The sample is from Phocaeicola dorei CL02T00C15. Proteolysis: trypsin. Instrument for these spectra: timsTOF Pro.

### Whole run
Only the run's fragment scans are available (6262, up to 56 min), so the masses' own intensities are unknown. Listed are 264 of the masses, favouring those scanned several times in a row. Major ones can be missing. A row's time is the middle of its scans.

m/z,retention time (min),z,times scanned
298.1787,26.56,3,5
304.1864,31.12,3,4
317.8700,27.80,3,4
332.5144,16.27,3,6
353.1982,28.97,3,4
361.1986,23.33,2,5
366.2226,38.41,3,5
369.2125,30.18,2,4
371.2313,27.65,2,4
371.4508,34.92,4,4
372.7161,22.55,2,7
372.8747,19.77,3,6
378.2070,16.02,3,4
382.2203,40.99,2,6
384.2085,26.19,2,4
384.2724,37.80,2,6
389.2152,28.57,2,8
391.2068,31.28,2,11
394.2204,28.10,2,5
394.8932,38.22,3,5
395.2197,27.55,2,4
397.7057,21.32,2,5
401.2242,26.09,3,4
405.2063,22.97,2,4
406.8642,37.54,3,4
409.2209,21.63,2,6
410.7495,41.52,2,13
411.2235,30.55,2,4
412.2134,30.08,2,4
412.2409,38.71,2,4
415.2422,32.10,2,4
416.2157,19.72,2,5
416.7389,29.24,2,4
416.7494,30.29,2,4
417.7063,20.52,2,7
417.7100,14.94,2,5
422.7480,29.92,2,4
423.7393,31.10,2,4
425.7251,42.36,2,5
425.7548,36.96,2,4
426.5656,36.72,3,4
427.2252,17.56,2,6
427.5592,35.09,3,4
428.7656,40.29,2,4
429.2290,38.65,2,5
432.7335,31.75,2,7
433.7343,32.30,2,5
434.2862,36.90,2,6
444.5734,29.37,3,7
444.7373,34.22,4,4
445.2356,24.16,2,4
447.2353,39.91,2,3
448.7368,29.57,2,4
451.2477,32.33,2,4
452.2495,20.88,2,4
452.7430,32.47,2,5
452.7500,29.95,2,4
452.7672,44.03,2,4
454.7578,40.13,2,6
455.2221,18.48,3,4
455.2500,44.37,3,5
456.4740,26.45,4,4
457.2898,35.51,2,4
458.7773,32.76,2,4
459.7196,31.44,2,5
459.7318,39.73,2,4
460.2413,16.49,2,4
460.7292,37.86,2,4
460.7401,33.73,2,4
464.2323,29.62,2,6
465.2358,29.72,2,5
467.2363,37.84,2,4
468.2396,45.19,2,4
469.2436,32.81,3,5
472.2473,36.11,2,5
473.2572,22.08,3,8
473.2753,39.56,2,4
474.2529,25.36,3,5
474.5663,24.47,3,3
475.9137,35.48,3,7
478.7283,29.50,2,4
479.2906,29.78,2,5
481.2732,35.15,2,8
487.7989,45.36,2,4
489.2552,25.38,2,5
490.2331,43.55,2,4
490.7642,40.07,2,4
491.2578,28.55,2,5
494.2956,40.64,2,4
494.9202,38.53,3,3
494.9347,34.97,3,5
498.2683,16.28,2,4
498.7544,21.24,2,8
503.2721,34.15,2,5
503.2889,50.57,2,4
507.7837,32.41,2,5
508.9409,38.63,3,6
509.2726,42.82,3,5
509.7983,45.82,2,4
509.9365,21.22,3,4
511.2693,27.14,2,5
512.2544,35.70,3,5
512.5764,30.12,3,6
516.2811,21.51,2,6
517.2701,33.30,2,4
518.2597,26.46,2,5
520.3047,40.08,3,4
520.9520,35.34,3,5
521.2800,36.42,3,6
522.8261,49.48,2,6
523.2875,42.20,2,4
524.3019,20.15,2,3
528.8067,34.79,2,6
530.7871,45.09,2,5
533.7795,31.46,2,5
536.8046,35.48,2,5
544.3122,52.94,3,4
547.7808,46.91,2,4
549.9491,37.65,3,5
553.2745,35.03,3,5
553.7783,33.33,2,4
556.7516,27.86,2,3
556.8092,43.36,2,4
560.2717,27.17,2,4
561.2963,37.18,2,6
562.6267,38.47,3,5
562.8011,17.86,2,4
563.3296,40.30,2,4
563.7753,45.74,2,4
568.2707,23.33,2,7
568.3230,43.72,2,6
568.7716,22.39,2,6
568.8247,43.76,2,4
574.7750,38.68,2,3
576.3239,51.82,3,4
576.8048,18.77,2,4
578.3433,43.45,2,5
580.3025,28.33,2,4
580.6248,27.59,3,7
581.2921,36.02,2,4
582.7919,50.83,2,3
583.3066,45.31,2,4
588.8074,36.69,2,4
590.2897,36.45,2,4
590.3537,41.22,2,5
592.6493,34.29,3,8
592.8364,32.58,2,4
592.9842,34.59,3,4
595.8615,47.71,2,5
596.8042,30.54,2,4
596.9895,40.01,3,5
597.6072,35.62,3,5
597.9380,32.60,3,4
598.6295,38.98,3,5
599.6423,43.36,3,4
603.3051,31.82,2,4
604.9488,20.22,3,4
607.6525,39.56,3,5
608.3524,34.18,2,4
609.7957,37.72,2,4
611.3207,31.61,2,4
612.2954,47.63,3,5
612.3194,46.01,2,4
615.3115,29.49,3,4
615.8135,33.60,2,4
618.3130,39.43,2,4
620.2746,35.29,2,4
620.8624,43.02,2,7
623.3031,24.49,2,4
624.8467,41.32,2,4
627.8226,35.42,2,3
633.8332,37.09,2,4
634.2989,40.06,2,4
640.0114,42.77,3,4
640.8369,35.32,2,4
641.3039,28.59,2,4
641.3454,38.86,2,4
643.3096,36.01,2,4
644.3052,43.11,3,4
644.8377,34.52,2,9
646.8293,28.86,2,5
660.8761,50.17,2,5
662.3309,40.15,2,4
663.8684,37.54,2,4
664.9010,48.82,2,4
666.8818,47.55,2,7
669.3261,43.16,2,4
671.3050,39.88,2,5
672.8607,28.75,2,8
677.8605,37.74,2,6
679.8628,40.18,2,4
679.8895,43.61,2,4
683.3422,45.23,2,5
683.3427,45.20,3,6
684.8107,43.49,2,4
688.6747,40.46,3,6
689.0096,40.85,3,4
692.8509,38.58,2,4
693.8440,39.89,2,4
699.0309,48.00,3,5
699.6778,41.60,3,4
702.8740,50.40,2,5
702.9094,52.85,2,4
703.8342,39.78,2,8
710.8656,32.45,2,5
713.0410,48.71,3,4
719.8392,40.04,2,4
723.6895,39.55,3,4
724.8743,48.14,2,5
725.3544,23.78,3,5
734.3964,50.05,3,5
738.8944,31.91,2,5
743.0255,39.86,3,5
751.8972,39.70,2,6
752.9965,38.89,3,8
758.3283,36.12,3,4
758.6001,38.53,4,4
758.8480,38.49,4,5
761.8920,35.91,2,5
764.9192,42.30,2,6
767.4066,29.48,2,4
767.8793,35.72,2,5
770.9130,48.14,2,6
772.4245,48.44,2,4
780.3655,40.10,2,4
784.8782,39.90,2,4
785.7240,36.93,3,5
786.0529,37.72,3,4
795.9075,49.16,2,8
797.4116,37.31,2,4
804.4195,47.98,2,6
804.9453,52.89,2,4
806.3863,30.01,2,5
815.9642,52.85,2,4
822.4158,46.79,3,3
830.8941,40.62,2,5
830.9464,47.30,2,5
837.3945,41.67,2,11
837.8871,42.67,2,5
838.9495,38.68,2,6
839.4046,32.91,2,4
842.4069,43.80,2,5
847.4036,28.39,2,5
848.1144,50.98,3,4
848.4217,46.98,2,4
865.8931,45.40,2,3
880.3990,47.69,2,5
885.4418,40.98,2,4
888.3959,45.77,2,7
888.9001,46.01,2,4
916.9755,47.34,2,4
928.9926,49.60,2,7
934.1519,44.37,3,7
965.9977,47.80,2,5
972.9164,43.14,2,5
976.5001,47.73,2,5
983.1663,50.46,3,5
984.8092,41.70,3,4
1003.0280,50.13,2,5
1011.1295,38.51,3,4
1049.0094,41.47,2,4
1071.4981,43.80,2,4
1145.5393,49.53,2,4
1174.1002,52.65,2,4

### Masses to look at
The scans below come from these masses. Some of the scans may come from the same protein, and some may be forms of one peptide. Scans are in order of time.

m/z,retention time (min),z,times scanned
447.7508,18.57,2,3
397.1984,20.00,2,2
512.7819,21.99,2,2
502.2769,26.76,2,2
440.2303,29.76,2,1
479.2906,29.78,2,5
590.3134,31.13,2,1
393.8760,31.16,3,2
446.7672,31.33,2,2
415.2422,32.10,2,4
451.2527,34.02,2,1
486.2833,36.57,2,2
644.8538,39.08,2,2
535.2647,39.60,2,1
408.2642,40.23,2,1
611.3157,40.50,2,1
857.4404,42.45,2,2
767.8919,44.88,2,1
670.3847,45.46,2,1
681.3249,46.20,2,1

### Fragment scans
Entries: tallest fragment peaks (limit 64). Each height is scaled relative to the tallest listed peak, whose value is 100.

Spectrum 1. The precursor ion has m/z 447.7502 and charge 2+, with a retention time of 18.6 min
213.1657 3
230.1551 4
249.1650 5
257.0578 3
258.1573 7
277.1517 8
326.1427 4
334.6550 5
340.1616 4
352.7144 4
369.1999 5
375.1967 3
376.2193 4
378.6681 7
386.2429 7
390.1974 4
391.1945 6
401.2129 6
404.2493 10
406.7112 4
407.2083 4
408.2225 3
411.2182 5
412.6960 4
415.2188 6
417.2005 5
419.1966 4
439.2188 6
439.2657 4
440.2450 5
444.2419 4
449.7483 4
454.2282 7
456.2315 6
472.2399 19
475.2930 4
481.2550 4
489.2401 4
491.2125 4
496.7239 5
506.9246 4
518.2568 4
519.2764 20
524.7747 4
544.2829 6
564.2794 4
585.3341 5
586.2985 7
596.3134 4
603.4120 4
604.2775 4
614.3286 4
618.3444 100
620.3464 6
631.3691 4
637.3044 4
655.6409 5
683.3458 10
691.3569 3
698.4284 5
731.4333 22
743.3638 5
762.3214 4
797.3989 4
Interpretation: YIVDKEK
Certainty: highly likely, 90%
Protein: Dihydrolipoamide acyltransferase (FSA04_08055, A0A5C6LB67)
Assignments:
404.2493	y3+
519.2764	y4+
618.3444	y5+
731.4333	y6+
277.1517	b2+
376.2193	b3+
386.2429	y3-H2O+
472.2399	VDKE internal

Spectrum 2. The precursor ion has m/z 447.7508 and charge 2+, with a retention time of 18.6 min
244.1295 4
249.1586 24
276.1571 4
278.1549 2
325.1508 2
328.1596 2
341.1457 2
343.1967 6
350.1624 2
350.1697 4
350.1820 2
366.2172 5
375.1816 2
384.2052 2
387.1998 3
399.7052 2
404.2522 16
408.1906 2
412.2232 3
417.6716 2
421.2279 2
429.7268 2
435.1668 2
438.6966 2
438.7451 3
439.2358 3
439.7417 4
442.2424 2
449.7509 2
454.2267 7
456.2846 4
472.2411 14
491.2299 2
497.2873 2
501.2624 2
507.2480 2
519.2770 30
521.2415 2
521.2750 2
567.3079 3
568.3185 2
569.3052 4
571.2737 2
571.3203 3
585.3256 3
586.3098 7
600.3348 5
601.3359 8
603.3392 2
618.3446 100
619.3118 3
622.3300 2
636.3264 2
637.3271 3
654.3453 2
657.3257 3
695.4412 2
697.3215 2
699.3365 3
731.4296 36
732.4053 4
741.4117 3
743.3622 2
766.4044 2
Same precursor as scan 1 and at about the same time. The peaks in common include scan 1's y3+, y4+, y5+ and y6+.
Interpretation: YIVDKEK
Certainty: almost certain, 99%
Protein: Dihydrolipoamide acyltransferase (FSA04_08055, A0A5C6LB67)
Assignments:
276.1571	y2+
404.2522	y3+
519.2770	y4+
618.3446	y5+
731.4296	y6+
366.2172	y6++
501.2624	y4-H2O+
600.3348	y5-H2O+
601.3359	b5-H2O+
249.1586	a2+
438.7451	precursor-H2O++
439.2358	precursor-NH3++
244.1295	DK internal
343.1967	VDK internal
456.2846	IVDK internal
472.2411	VDKE internal

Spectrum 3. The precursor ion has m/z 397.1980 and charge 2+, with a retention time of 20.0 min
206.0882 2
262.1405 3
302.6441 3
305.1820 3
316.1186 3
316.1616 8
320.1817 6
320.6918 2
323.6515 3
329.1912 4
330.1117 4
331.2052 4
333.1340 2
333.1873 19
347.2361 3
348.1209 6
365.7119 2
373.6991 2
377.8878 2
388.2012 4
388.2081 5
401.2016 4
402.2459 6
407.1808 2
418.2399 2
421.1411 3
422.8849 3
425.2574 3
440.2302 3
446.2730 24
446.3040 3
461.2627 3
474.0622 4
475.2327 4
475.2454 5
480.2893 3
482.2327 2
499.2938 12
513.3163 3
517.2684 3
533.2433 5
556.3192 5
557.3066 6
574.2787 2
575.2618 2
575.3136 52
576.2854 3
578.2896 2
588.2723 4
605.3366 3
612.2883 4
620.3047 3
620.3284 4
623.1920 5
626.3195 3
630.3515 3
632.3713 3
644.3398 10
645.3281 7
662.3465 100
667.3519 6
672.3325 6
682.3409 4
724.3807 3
Interpretation: MSEIASR
Certainty: almost certain, 99%
Protein: Acyl carrier protein (acpP, A0A076J3E2)
Assignments:
333.1873	y3+
446.2730	y4+
575.3136	y5+
662.3465	y6+
348.1209	b3+
316.1616	y3-NH3+
557.3066	y5-H2O+
644.3398	y6-H2O+
330.1117	b3-H2O+
401.2016	SEIA internal

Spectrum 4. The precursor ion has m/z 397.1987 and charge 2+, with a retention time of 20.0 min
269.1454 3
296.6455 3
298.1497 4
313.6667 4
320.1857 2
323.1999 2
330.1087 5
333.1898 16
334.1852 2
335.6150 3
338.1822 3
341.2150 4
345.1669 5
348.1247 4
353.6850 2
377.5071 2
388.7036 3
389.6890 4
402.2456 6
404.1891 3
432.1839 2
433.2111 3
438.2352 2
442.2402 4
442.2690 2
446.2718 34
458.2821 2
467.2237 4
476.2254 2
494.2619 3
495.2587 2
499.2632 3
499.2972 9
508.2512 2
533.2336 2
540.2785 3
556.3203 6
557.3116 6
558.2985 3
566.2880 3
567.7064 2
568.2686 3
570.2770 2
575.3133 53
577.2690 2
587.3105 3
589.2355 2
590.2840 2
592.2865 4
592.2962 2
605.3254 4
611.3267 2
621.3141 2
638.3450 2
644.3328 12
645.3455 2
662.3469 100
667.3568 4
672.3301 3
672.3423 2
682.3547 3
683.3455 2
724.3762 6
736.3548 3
The same precursor as scan 3 and at about the same time. Shared peaks include that scan's b3+, y3+, y4+, y5+ and y6+.
Interpretation: MSEIASR
Certainty: almost certain, 98%
Protein: Acyl carrier protein (acpP, A0A076J3E2)
Assignments:
333.1898	y3+
446.2718	y4+
575.3133	y5+
662.3469	y6+
348.1247	b3+
557.3116	y5-H2O+
558.2985	y5-NH3+
644.3328	y6-H2O+
330.1087	b3-H2O+

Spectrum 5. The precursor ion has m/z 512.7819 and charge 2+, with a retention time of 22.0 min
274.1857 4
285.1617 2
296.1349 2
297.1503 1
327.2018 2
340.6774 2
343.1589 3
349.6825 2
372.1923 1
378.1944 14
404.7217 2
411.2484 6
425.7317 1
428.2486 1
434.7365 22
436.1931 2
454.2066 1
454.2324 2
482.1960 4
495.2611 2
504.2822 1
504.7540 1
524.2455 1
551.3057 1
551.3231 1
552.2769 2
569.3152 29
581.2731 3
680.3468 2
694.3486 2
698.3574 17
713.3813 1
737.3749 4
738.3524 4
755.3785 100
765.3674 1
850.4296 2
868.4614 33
Interpretation: GVIGEGTHVR
Certainty: almost certain, 99%
Protein: Dihydrolipoamide acyltransferase (FSA04_08055, A0A5C6LB67)
Assignments:
274.1857	y2+
411.2484	y3+
569.3152	y5+
285.1617	y5++
698.3574	y6+
349.6825	y6++
755.3785	y7+
378.1944	y7++
868.4614	y8+
434.7365	y8++
327.2018	b4+
850.4296	b9+
425.7317	b9++
551.3057	y5-H2O+
680.3468	y6-H2O+
340.6774	y6-H2O++
737.3749	y7-H2O+
738.3524	y7-NH3+
495.2611	b6-H2O+
296.1349	GTH internal

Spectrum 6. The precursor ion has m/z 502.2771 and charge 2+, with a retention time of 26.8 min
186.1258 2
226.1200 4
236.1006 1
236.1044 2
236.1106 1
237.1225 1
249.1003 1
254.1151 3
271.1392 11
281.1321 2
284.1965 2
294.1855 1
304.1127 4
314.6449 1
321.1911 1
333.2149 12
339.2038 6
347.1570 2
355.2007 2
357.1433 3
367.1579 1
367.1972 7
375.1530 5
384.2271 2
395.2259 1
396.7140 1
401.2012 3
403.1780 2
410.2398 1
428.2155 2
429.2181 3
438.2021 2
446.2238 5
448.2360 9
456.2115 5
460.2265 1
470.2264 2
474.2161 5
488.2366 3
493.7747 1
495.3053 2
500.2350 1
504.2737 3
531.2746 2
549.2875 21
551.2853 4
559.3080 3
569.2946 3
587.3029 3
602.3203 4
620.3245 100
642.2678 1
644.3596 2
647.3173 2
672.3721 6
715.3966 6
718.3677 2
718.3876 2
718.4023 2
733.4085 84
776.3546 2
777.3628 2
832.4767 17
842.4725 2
Interpretation: GNVLATDSVK
Certainty: almost certain, 99%
Protein: ROK family protein (FSA04_03195, A0A5C6LDK4)
Assignments:
333.2149	y3+
448.2360	y4+
549.2875	y5+
620.3245	y6+
733.4085	y7+
832.4767	y8+
271.1392	b3+
384.2271	b4+
531.2746	y5-H2O+
602.3203	y6-H2O+
715.3966	y7-H2O+
254.1151	b3-NH3+
367.1972	b4-NH3+
284.1965	VLA internal
304.1127	TDS internal
375.1530	ATDS internal
401.2012	LATD internal

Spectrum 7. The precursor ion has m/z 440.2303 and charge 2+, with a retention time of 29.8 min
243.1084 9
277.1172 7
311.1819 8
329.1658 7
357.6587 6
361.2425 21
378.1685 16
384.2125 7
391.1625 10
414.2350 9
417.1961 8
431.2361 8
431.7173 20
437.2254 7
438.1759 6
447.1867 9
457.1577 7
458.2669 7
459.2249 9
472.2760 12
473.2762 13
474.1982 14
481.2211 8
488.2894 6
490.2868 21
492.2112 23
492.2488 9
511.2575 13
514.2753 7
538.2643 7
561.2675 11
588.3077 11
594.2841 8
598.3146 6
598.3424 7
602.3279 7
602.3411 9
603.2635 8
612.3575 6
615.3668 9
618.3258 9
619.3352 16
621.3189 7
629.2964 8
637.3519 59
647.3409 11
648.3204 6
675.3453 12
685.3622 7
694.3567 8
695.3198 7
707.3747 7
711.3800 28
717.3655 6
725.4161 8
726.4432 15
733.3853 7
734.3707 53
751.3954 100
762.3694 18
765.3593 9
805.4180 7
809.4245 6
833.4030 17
Interpretation: GANFETLK
Certainty: almost certain, 98%
Protein: Pyruvate:ferredoxin (Flavodoxin) oxidoreductase (nifJ, A0A4R4GGS2)
Assignments:
361.2425	y3+
490.2868	y4+
637.3519	y5+
751.3954	y6+
243.1084	b3+
472.2760	y4-H2O+
619.3352	y5-H2O+
733.3853	y6-H2O+
734.3707	y6-NH3+
431.7173	precursor-NH3++
391.1625	NFE internal

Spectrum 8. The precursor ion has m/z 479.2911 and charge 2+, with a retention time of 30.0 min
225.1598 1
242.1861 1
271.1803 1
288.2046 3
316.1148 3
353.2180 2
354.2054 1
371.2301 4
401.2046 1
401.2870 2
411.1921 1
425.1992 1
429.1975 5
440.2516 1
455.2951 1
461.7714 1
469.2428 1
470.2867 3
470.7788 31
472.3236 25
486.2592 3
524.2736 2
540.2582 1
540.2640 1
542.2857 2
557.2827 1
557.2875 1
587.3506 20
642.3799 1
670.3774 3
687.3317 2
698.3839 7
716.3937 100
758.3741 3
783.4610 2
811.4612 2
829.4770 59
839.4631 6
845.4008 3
Interpretation: KLEELGIR
Certainty: more likely than not, 80%
Could also be: KLEEGLIR (less likely, 15%)
Protein: Glycosyltransferase (RVH45_01535, A0AAE4LPY7), if the peptide is right
Assignments, assuming the first:
288.2046	y2+
587.3506	y5+
716.3937	y6+
829.4770	y7+
242.1861	b2+
371.2301	b3+
670.3774	b6+
783.4610	b7+
698.3839	y6-H2O+
811.4612	y7-H2O+
225.1598	b2-NH3+
353.2180	b3-H2O+
354.2054	b3-NH3+
642.3799	a6+
470.2867	precursor-H2O++
470.7788	precursor-NH3++
429.1975	EELG internal

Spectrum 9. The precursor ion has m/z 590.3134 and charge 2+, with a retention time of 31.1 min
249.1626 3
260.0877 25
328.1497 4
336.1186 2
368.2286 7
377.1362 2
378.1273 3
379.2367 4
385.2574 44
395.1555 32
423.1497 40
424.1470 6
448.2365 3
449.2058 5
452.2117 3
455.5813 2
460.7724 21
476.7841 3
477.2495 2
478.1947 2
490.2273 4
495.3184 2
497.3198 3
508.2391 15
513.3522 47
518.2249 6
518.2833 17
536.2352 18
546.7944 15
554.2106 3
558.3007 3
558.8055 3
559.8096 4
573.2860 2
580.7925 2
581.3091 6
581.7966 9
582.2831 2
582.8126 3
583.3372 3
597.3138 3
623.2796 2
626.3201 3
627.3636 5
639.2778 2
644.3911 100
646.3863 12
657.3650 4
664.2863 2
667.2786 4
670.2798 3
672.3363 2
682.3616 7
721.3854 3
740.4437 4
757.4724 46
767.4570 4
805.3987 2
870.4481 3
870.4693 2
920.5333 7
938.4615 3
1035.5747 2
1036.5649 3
Interpretation: SGDYIMKPIR
Certainty: almost certain, 99%
Protein: ROK family protein (FSA04_03195, A0A5C6LDK4)
Assignments:
385.2574	y3+
513.3522	y4+
644.3911	y5+
757.4724	y6+
379.2367	y6++
920.5333	y7+
460.7724	y7++
1035.5747	y8+
518.2833	y8++
546.7944	y9++
260.0877	b3+
423.1497	b4+
536.2352	b5+
667.2786	b6+
368.2286	y3-NH3+
627.3636	y5-NH3+
740.4437	y6-NH3+
518.2249	b5-H2O+
395.1555	a4+
508.2391	a5+
639.2778	a6+
581.3091	precursor-H2O++
581.7966	precursor-NH3++
336.1186	GDY internal
449.2058	GDYI internal

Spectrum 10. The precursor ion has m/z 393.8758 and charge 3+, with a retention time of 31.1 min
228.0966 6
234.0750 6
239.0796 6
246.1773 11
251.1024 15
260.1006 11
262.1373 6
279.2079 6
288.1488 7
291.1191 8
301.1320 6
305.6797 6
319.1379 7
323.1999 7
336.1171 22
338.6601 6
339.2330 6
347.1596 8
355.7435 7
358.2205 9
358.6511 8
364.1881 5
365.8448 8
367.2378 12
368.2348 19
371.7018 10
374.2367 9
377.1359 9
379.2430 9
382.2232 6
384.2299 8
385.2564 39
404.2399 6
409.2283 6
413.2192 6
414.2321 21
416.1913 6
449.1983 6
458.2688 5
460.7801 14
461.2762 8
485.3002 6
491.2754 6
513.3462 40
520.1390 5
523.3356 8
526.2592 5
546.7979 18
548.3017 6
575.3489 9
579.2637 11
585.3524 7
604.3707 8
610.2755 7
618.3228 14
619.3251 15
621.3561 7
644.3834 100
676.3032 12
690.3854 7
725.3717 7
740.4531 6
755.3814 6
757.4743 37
Same neutral mass as scan 9, at another charge and at about the same time. Shared peaks include scan 9's y3+, y4+, y5+, y6+, y6++, y7++ and y9++.
Interpretation: SGDYIMKPIR
Certainty: almost certain, 99%
Protein: ROK family protein (FSA04_03195, A0A5C6LDK4)
Assignments:
385.2564	y3+
513.3462	y4+
644.3834	y5+
757.4743	y6+
379.2430	y6++
460.7801	y7++
546.7979	y9++
368.2348	y3-NH3+
740.4531	y6-NH3+
336.1171	GDY internal

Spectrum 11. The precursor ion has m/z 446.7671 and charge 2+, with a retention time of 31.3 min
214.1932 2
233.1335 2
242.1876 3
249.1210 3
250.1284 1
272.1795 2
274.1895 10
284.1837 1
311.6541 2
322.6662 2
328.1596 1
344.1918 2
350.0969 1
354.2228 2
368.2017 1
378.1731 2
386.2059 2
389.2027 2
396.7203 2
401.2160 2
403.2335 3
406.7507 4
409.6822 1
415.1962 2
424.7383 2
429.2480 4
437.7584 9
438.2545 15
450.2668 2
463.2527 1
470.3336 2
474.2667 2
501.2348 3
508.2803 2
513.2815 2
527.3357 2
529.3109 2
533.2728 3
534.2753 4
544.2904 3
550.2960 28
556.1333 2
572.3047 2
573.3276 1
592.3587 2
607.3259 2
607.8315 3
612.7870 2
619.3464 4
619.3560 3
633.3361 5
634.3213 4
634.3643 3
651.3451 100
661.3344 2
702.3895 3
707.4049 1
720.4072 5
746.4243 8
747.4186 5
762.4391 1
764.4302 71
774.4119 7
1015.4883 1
Interpretation: KLTFEVR
Certainty: almost certain, 99%
Protein: Dihydrolipoamide acyltransferase (FSA04_08055, A0A5C6LB67)
Assignments:
274.1895	y2+
403.2335	y3+
550.2960	y4+
651.3451	y5+
764.4302	y6+
242.1876	b2+
619.3464	b5+
386.2059	y3-NH3+
533.2728	y4-NH3+
633.3361	y5-H2O+
634.3213	y5-NH3+
746.4243	y6-H2O+
214.1932	a2+
437.7584	precursor-H2O++
438.2545	precursor-NH3++

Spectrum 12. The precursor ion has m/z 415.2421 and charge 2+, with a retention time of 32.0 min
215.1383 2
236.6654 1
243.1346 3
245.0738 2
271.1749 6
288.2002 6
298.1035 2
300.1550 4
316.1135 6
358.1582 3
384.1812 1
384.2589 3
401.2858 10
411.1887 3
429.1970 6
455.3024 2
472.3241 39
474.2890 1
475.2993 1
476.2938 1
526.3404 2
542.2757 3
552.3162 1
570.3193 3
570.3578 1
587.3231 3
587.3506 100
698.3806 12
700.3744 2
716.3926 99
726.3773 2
Interpretation: LEEGLIR
Certainty: about even, 45%
Could also be: LEELGIR (less likely, 30%)
Assignments, assuming the first:
288.2002	y2+
401.2858	y3+
587.3506	y5+
716.3926	y6+
243.1346	b2+
429.1970	b4+
542.2757	b5+
271.1749	y2-NH3+
384.2589	y3-NH3+
570.3193	y5-NH3+
698.3806	y6-H2O+
411.1887	b4-H2O+
215.1383	a2+
298.1035	EEG-H2O internal
300.1550	EGL internal
316.1135	EEG internal

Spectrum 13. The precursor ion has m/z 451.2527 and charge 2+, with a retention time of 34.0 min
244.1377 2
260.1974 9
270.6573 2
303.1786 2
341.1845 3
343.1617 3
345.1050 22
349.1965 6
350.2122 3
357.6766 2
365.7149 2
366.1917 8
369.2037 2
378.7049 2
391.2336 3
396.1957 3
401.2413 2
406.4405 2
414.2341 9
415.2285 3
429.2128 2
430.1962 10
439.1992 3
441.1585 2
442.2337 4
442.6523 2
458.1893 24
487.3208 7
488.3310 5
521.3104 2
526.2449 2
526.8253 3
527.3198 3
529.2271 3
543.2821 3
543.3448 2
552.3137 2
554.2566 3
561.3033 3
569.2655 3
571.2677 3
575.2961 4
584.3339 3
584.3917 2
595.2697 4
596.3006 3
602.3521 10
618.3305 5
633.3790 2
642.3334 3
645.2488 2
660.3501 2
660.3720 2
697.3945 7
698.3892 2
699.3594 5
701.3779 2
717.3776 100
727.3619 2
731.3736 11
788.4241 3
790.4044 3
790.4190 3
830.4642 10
Interpretation: AIDDNILK
Certainty: almost certain, 99%
Protein: ROK family protein (FSA04_03195, A0A5C6LDK4)
Assignments:
260.1974	y2+
487.3208	y4+
602.3521	y5+
717.3776	y6+
830.4642	y7+
529.2271	b5+
343.1617	DNI internal
345.1050	DDN internal
458.1893	IDDN internal

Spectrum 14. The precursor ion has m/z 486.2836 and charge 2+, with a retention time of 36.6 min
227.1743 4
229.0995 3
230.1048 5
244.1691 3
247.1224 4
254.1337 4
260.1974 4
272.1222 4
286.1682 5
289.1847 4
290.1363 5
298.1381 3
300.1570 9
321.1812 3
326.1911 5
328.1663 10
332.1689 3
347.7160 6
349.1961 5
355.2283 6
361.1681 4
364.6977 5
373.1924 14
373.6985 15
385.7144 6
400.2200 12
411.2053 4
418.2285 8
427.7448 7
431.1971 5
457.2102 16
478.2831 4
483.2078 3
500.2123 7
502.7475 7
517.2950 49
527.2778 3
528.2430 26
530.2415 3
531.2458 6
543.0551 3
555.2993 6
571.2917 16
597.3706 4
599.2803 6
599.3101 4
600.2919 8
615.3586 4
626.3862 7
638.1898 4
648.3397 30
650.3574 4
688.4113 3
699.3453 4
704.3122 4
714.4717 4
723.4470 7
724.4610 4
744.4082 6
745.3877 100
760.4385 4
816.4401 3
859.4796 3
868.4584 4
Interpretation: IIPMVEAAK
Certainty: almost certain, 99%
Protein: Pyruvate:ferredoxin (Flavodoxin) oxidoreductase (nifJ, A0A4R4GGS2)
Assignments:
289.1847	y3+
418.2285	y4+
517.2950	y5+
648.3397	y6+
745.3877	y7+
373.1924	y7++
227.1743	b2+
400.2200	y4-H2O+
229.0995	PM internal
272.1222	EAA internal
328.1663	PMV internal
431.1971	MVEA internal
457.2102	PMVE internal
528.2430	PMVEA internal
599.2803	PMVEAA internal

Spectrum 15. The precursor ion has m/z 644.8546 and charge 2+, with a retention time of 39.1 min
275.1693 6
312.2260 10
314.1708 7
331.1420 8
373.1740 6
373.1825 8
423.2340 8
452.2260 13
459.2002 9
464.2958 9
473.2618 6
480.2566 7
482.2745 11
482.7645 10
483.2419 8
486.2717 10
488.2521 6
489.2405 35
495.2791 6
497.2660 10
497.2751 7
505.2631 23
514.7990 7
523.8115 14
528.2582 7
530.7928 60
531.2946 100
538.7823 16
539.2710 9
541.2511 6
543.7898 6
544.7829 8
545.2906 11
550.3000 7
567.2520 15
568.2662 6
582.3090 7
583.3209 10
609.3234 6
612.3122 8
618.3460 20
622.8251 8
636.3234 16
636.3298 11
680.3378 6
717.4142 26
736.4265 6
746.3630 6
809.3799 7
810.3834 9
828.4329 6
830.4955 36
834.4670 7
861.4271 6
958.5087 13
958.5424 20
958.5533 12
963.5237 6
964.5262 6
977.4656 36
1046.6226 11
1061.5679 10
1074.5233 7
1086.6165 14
Interpretation: AMGAQLVLTEGAK
Certainty: almost certain, 99%
Protein: Cysteine synthase (cysK, A0A412Z132)
Assignments:
275.1693	y3+
505.2631	y5+
618.3460	y6+
717.4142	y7+
830.4955	y8+
958.5533	y9+
1086.6165	y11+
609.3234	y12++
331.1420	b4+
459.2002	b5+
636.3298	precursor-NH3++

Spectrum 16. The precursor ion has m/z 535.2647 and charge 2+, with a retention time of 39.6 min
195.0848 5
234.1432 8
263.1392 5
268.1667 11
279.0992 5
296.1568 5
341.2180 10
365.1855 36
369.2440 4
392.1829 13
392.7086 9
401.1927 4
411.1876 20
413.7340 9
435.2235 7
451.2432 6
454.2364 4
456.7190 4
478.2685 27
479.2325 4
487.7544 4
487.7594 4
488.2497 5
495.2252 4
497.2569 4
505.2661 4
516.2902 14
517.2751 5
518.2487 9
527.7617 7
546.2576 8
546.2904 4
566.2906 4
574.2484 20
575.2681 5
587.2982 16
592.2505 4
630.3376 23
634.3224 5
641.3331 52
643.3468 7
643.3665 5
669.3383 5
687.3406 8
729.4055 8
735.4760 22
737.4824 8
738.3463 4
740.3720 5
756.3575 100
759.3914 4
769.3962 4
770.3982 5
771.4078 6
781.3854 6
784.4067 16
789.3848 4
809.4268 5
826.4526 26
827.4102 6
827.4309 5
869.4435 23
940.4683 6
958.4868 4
Interpretation: EAIDYLMSK
Certainty: almost certain, 99%
Protein: Pyruvate:ferredoxin (Flavodoxin) oxidoreductase (nifJ, A0A4R4GGS2)
Assignments:
234.1432	y2+
365.1855	y3+
478.2685	y4+
641.3331	y5+
756.3575	y6+
869.4435	y7+
435.2235	y7++
940.4683	y8+
592.2505	b5+
738.3463	y6-H2O+
296.1568	b3-H2O+
411.1876	b4-H2O+
574.2484	b5-H2O+
687.3406	b6-H2O+
279.0992	DY internal
392.1829	IDY internal
495.2252	YLMS internal
505.2661	IDYL internal

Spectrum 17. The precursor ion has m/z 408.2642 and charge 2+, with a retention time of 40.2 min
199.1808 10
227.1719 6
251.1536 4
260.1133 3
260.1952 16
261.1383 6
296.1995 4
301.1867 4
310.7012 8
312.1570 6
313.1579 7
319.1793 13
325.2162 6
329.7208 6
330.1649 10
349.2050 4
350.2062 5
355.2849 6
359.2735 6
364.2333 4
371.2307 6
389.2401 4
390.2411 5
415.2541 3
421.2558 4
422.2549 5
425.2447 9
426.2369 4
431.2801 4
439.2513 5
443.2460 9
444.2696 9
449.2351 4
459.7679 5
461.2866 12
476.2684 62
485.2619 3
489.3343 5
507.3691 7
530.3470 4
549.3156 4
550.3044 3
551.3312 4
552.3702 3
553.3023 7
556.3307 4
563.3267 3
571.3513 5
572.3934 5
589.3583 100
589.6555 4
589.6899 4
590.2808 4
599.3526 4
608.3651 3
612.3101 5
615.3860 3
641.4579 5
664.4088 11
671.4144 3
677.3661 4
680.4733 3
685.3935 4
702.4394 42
Interpretation: LLISELK
Certainty: almost certain, 99%
Protein: ROK family protein (FSA04_03195, A0A5C6LDK4)
Assignments:
260.1952	y2+
389.2401	y3+
476.2684	y4+
589.3583	y5+
702.4394	y6+
227.1719	b2+
556.3307	b5+
371.2307	y3-H2O+
571.3513	y5-H2O+
199.1808	a2+
330.1649	ISE internal
443.2460	LISE internal

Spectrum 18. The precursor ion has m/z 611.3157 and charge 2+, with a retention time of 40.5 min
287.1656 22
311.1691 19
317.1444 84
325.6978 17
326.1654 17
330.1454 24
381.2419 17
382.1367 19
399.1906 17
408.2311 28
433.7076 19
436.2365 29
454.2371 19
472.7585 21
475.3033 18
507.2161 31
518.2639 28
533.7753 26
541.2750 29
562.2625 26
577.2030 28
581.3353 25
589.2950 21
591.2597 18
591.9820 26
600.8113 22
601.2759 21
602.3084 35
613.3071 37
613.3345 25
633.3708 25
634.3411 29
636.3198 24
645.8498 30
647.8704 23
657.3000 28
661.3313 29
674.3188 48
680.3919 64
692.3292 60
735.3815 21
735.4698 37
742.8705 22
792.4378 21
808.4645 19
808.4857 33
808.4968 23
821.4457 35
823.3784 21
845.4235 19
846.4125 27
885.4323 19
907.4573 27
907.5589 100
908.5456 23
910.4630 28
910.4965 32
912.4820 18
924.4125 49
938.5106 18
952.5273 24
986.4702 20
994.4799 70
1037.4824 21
Interpretation: AILTMPETMSK
Certainty: highly likely, 90%
Protein: Cysteine synthase (cysK, A0A412Z132)
Assignments:
692.3292	y6+
823.3784	y7+
924.4125	y8+
1037.4824	y9+
674.3188	y6-H2O+
602.3084	precursor-H2O++

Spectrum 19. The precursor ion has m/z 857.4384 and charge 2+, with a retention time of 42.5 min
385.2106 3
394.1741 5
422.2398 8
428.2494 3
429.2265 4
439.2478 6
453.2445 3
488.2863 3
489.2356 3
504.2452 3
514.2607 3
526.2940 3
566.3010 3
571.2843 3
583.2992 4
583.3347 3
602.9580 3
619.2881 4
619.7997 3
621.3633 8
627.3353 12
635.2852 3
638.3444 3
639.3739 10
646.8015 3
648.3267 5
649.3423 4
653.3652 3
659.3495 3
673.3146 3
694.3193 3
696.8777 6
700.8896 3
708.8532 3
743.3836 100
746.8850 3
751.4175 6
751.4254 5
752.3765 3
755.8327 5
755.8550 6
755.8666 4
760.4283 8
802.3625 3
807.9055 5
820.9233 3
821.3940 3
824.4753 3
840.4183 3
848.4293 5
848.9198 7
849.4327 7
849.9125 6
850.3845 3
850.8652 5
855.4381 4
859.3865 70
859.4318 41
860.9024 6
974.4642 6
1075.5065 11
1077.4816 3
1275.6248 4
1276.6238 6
Interpretation: VEPISITDPNPEFAGK
Certainty: almost certain, 99%
Protein: Bifunctional metallophosphatase/5'-nucleotidase (E1J06_16715, A0AAX2R739)
Assignments:
422.2398	y4+
648.3267	y6+
859.4318	y8+
974.4642	y9+
1075.5065	y10+
1275.6248	y12+
743.3836	y14++
807.9055	y15++
526.2940	b5+
639.3739	b6+
855.4381	b8+
621.3633	b6-H2O+
848.4293	precursor-H2O++
848.9198	precursor-NH3++
627.3353	PISITD internal

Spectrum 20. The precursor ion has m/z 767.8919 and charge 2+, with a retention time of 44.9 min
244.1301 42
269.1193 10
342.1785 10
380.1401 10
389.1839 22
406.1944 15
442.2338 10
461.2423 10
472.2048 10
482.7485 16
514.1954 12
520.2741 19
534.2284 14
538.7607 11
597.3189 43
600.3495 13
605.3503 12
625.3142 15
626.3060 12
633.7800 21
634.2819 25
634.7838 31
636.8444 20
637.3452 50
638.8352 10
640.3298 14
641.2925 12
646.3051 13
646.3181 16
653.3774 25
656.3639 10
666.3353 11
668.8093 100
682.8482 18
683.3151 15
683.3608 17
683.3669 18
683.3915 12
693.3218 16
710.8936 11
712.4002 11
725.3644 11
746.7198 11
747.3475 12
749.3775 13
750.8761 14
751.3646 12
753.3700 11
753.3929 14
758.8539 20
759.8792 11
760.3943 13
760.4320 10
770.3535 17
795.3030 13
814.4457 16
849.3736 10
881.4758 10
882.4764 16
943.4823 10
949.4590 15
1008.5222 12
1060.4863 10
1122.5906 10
Interpretation: SEYVLEVDITPNR
Certainty: highly likely, 90%
Protein: Phenylalanine--tRNA ligase beta subunit (pheT, A0AAE4LQN9)
Assignments:
600.3495	y5+
814.4457	y7+
943.4823	y8+
380.1401	b3+
520.2741	y9-NH3++

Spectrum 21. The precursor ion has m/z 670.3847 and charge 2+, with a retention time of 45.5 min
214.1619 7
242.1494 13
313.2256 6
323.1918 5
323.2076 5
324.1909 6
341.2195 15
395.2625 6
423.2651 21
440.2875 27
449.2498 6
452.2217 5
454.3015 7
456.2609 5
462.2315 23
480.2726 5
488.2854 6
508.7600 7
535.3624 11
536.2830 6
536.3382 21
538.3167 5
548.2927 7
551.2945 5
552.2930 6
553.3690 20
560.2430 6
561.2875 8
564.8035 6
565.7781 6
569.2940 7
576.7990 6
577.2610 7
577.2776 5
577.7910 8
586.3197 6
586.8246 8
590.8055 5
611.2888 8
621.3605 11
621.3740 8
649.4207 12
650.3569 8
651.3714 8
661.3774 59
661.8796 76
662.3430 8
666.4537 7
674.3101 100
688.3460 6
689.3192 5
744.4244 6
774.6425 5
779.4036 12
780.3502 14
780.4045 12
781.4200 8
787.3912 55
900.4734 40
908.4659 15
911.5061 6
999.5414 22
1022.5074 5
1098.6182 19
Interpretation: QIVVILPDTGER
Certainty: about even, 50%
Could also be: QIVVLLPDTGER (about even, 50%)
Protein: Cysteine synthase (cysK, A0A412Z132)
Assignments, assuming the first:
462.2315	y4+
577.2610	y5+
674.3101	y6+
787.3912	y7+
900.4734	y8+
999.5414	y9+
1098.6182	y10+
242.1494	b2+
341.2195	b3+
440.2875	b4+
553.3690	b5+
666.4537	b6+
323.2076	b3-H2O+
324.1909	b3-NH3+
423.2651	b4-NH3+
535.3624	b5-H2O+
536.3382	b5-NH3+
649.4207	b6-NH3+
313.2256	a3+
661.3774	precursor-H2O++
661.8796	precursor-NH3++

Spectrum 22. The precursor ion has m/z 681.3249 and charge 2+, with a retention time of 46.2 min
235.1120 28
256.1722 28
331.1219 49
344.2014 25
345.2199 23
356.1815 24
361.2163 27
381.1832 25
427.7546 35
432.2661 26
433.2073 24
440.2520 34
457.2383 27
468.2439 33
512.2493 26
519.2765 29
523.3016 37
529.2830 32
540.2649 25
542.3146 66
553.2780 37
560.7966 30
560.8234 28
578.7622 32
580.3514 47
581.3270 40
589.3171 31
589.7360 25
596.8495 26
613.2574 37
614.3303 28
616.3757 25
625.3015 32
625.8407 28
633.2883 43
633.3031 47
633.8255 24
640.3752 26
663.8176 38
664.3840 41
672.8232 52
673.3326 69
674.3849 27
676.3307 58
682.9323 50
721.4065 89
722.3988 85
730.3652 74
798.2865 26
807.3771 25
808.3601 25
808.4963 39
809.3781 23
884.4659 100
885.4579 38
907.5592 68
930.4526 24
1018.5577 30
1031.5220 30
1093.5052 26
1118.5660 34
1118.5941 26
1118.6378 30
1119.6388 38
Interpretation: DQSFYGFGVVSR
Certainty: almost certain, 99%
Protein: RagB/SusD family nutrient uptake outer membrane protein (E1J06_05975, A0AAX2R2J2)
Assignments:
361.2163	y3+
664.3840	y6+
721.4065	y7+
884.4659	y8+
1031.5220	y9+
1118.5660	y10+
331.1219	b3+
672.8232	precursor-NH3++

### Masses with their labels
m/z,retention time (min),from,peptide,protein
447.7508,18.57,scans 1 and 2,YIVDKEK,Dihydrolipoamide acyltransferase (A0A5C6LB67)
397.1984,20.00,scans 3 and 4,MSEIASR,acpP
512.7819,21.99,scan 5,GVIGEGTHVR,Dihydrolipoamide acyltransferase (A0A5C6LB67)
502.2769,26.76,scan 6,GNVLATDSVK,ROK family protein (A0A5C6LDK4)
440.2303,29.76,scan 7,GANFETLK,nifJ
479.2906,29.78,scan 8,KLEELGIR (uncertain),"Glycosyltransferase (A0AAE4LPY7), if the peptide is right"
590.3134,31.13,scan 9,SGDYIMKPIR,ROK family protein (A0A5C6LDK4)
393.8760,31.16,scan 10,SGDYIMKPIR,ROK family protein (A0A5C6LDK4)
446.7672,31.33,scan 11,KLTFEVR,Dihydrolipoamide acyltransferase (A0A5C6LB67)
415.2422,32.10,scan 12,LEEGLIR (only a guess),-
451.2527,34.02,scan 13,AIDDNILK,ROK family protein (A0A5C6LDK4)
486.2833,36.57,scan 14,IIPMVEAAK,nifJ
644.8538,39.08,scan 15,AMGAQLVLTEGAK,cysK
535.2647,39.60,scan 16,EAIDYLMSK,nifJ
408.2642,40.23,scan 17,LLISELK,ROK family protein (A0A5C6LDK4)
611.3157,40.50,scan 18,AILTMPETMSK,cysK
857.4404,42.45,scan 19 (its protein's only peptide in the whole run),VEPISITDPNPEFAGK,Bifunctional metallophosphatase/5'-nucleotidase (A0AAX2R739) (rests on one peptide)
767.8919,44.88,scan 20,SEYVLEVDITPNR,pheT
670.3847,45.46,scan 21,QIVVILPDTGER (I or L uncertain),cysK
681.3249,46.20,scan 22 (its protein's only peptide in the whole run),DQSFYGFGVVSR,RagB/SusD family nutrient uptake outer membrane protein (A0AAX2R2J2) (rests on one peptide)

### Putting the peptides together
- Scans 1, 2, 5 and 11: 3 peptides of Dihydrolipoamide acyltransferase (FSA04_08055, A0A5C6LB67). These scans cover residues 90-96 and 102-118 of its 124 residues.
- Scans 6, 9, 10, 13 and 17: 4 peptides of ROK family protein (FSA04_03195, A0A5C6LDK4). These scans cover residues 29-38, 273-282, 284-291 and 299-305 of its 323 residues.
- Scans 7, 14 and 16: 3 peptides of Pyruvate:ferredoxin (Flavodoxin) oxidoreductase (nifJ, A0A4R4GGS2). These scans cover residues 287-295, 717-724 and 935-943 of its 1181 residues.
- Scans 15, 18 and 21: 3 peptides of Cysteine synthase (cysK, A0A412Z132). These scans cover residues 93-103, 111-123 and 290-301 of its 315 residues.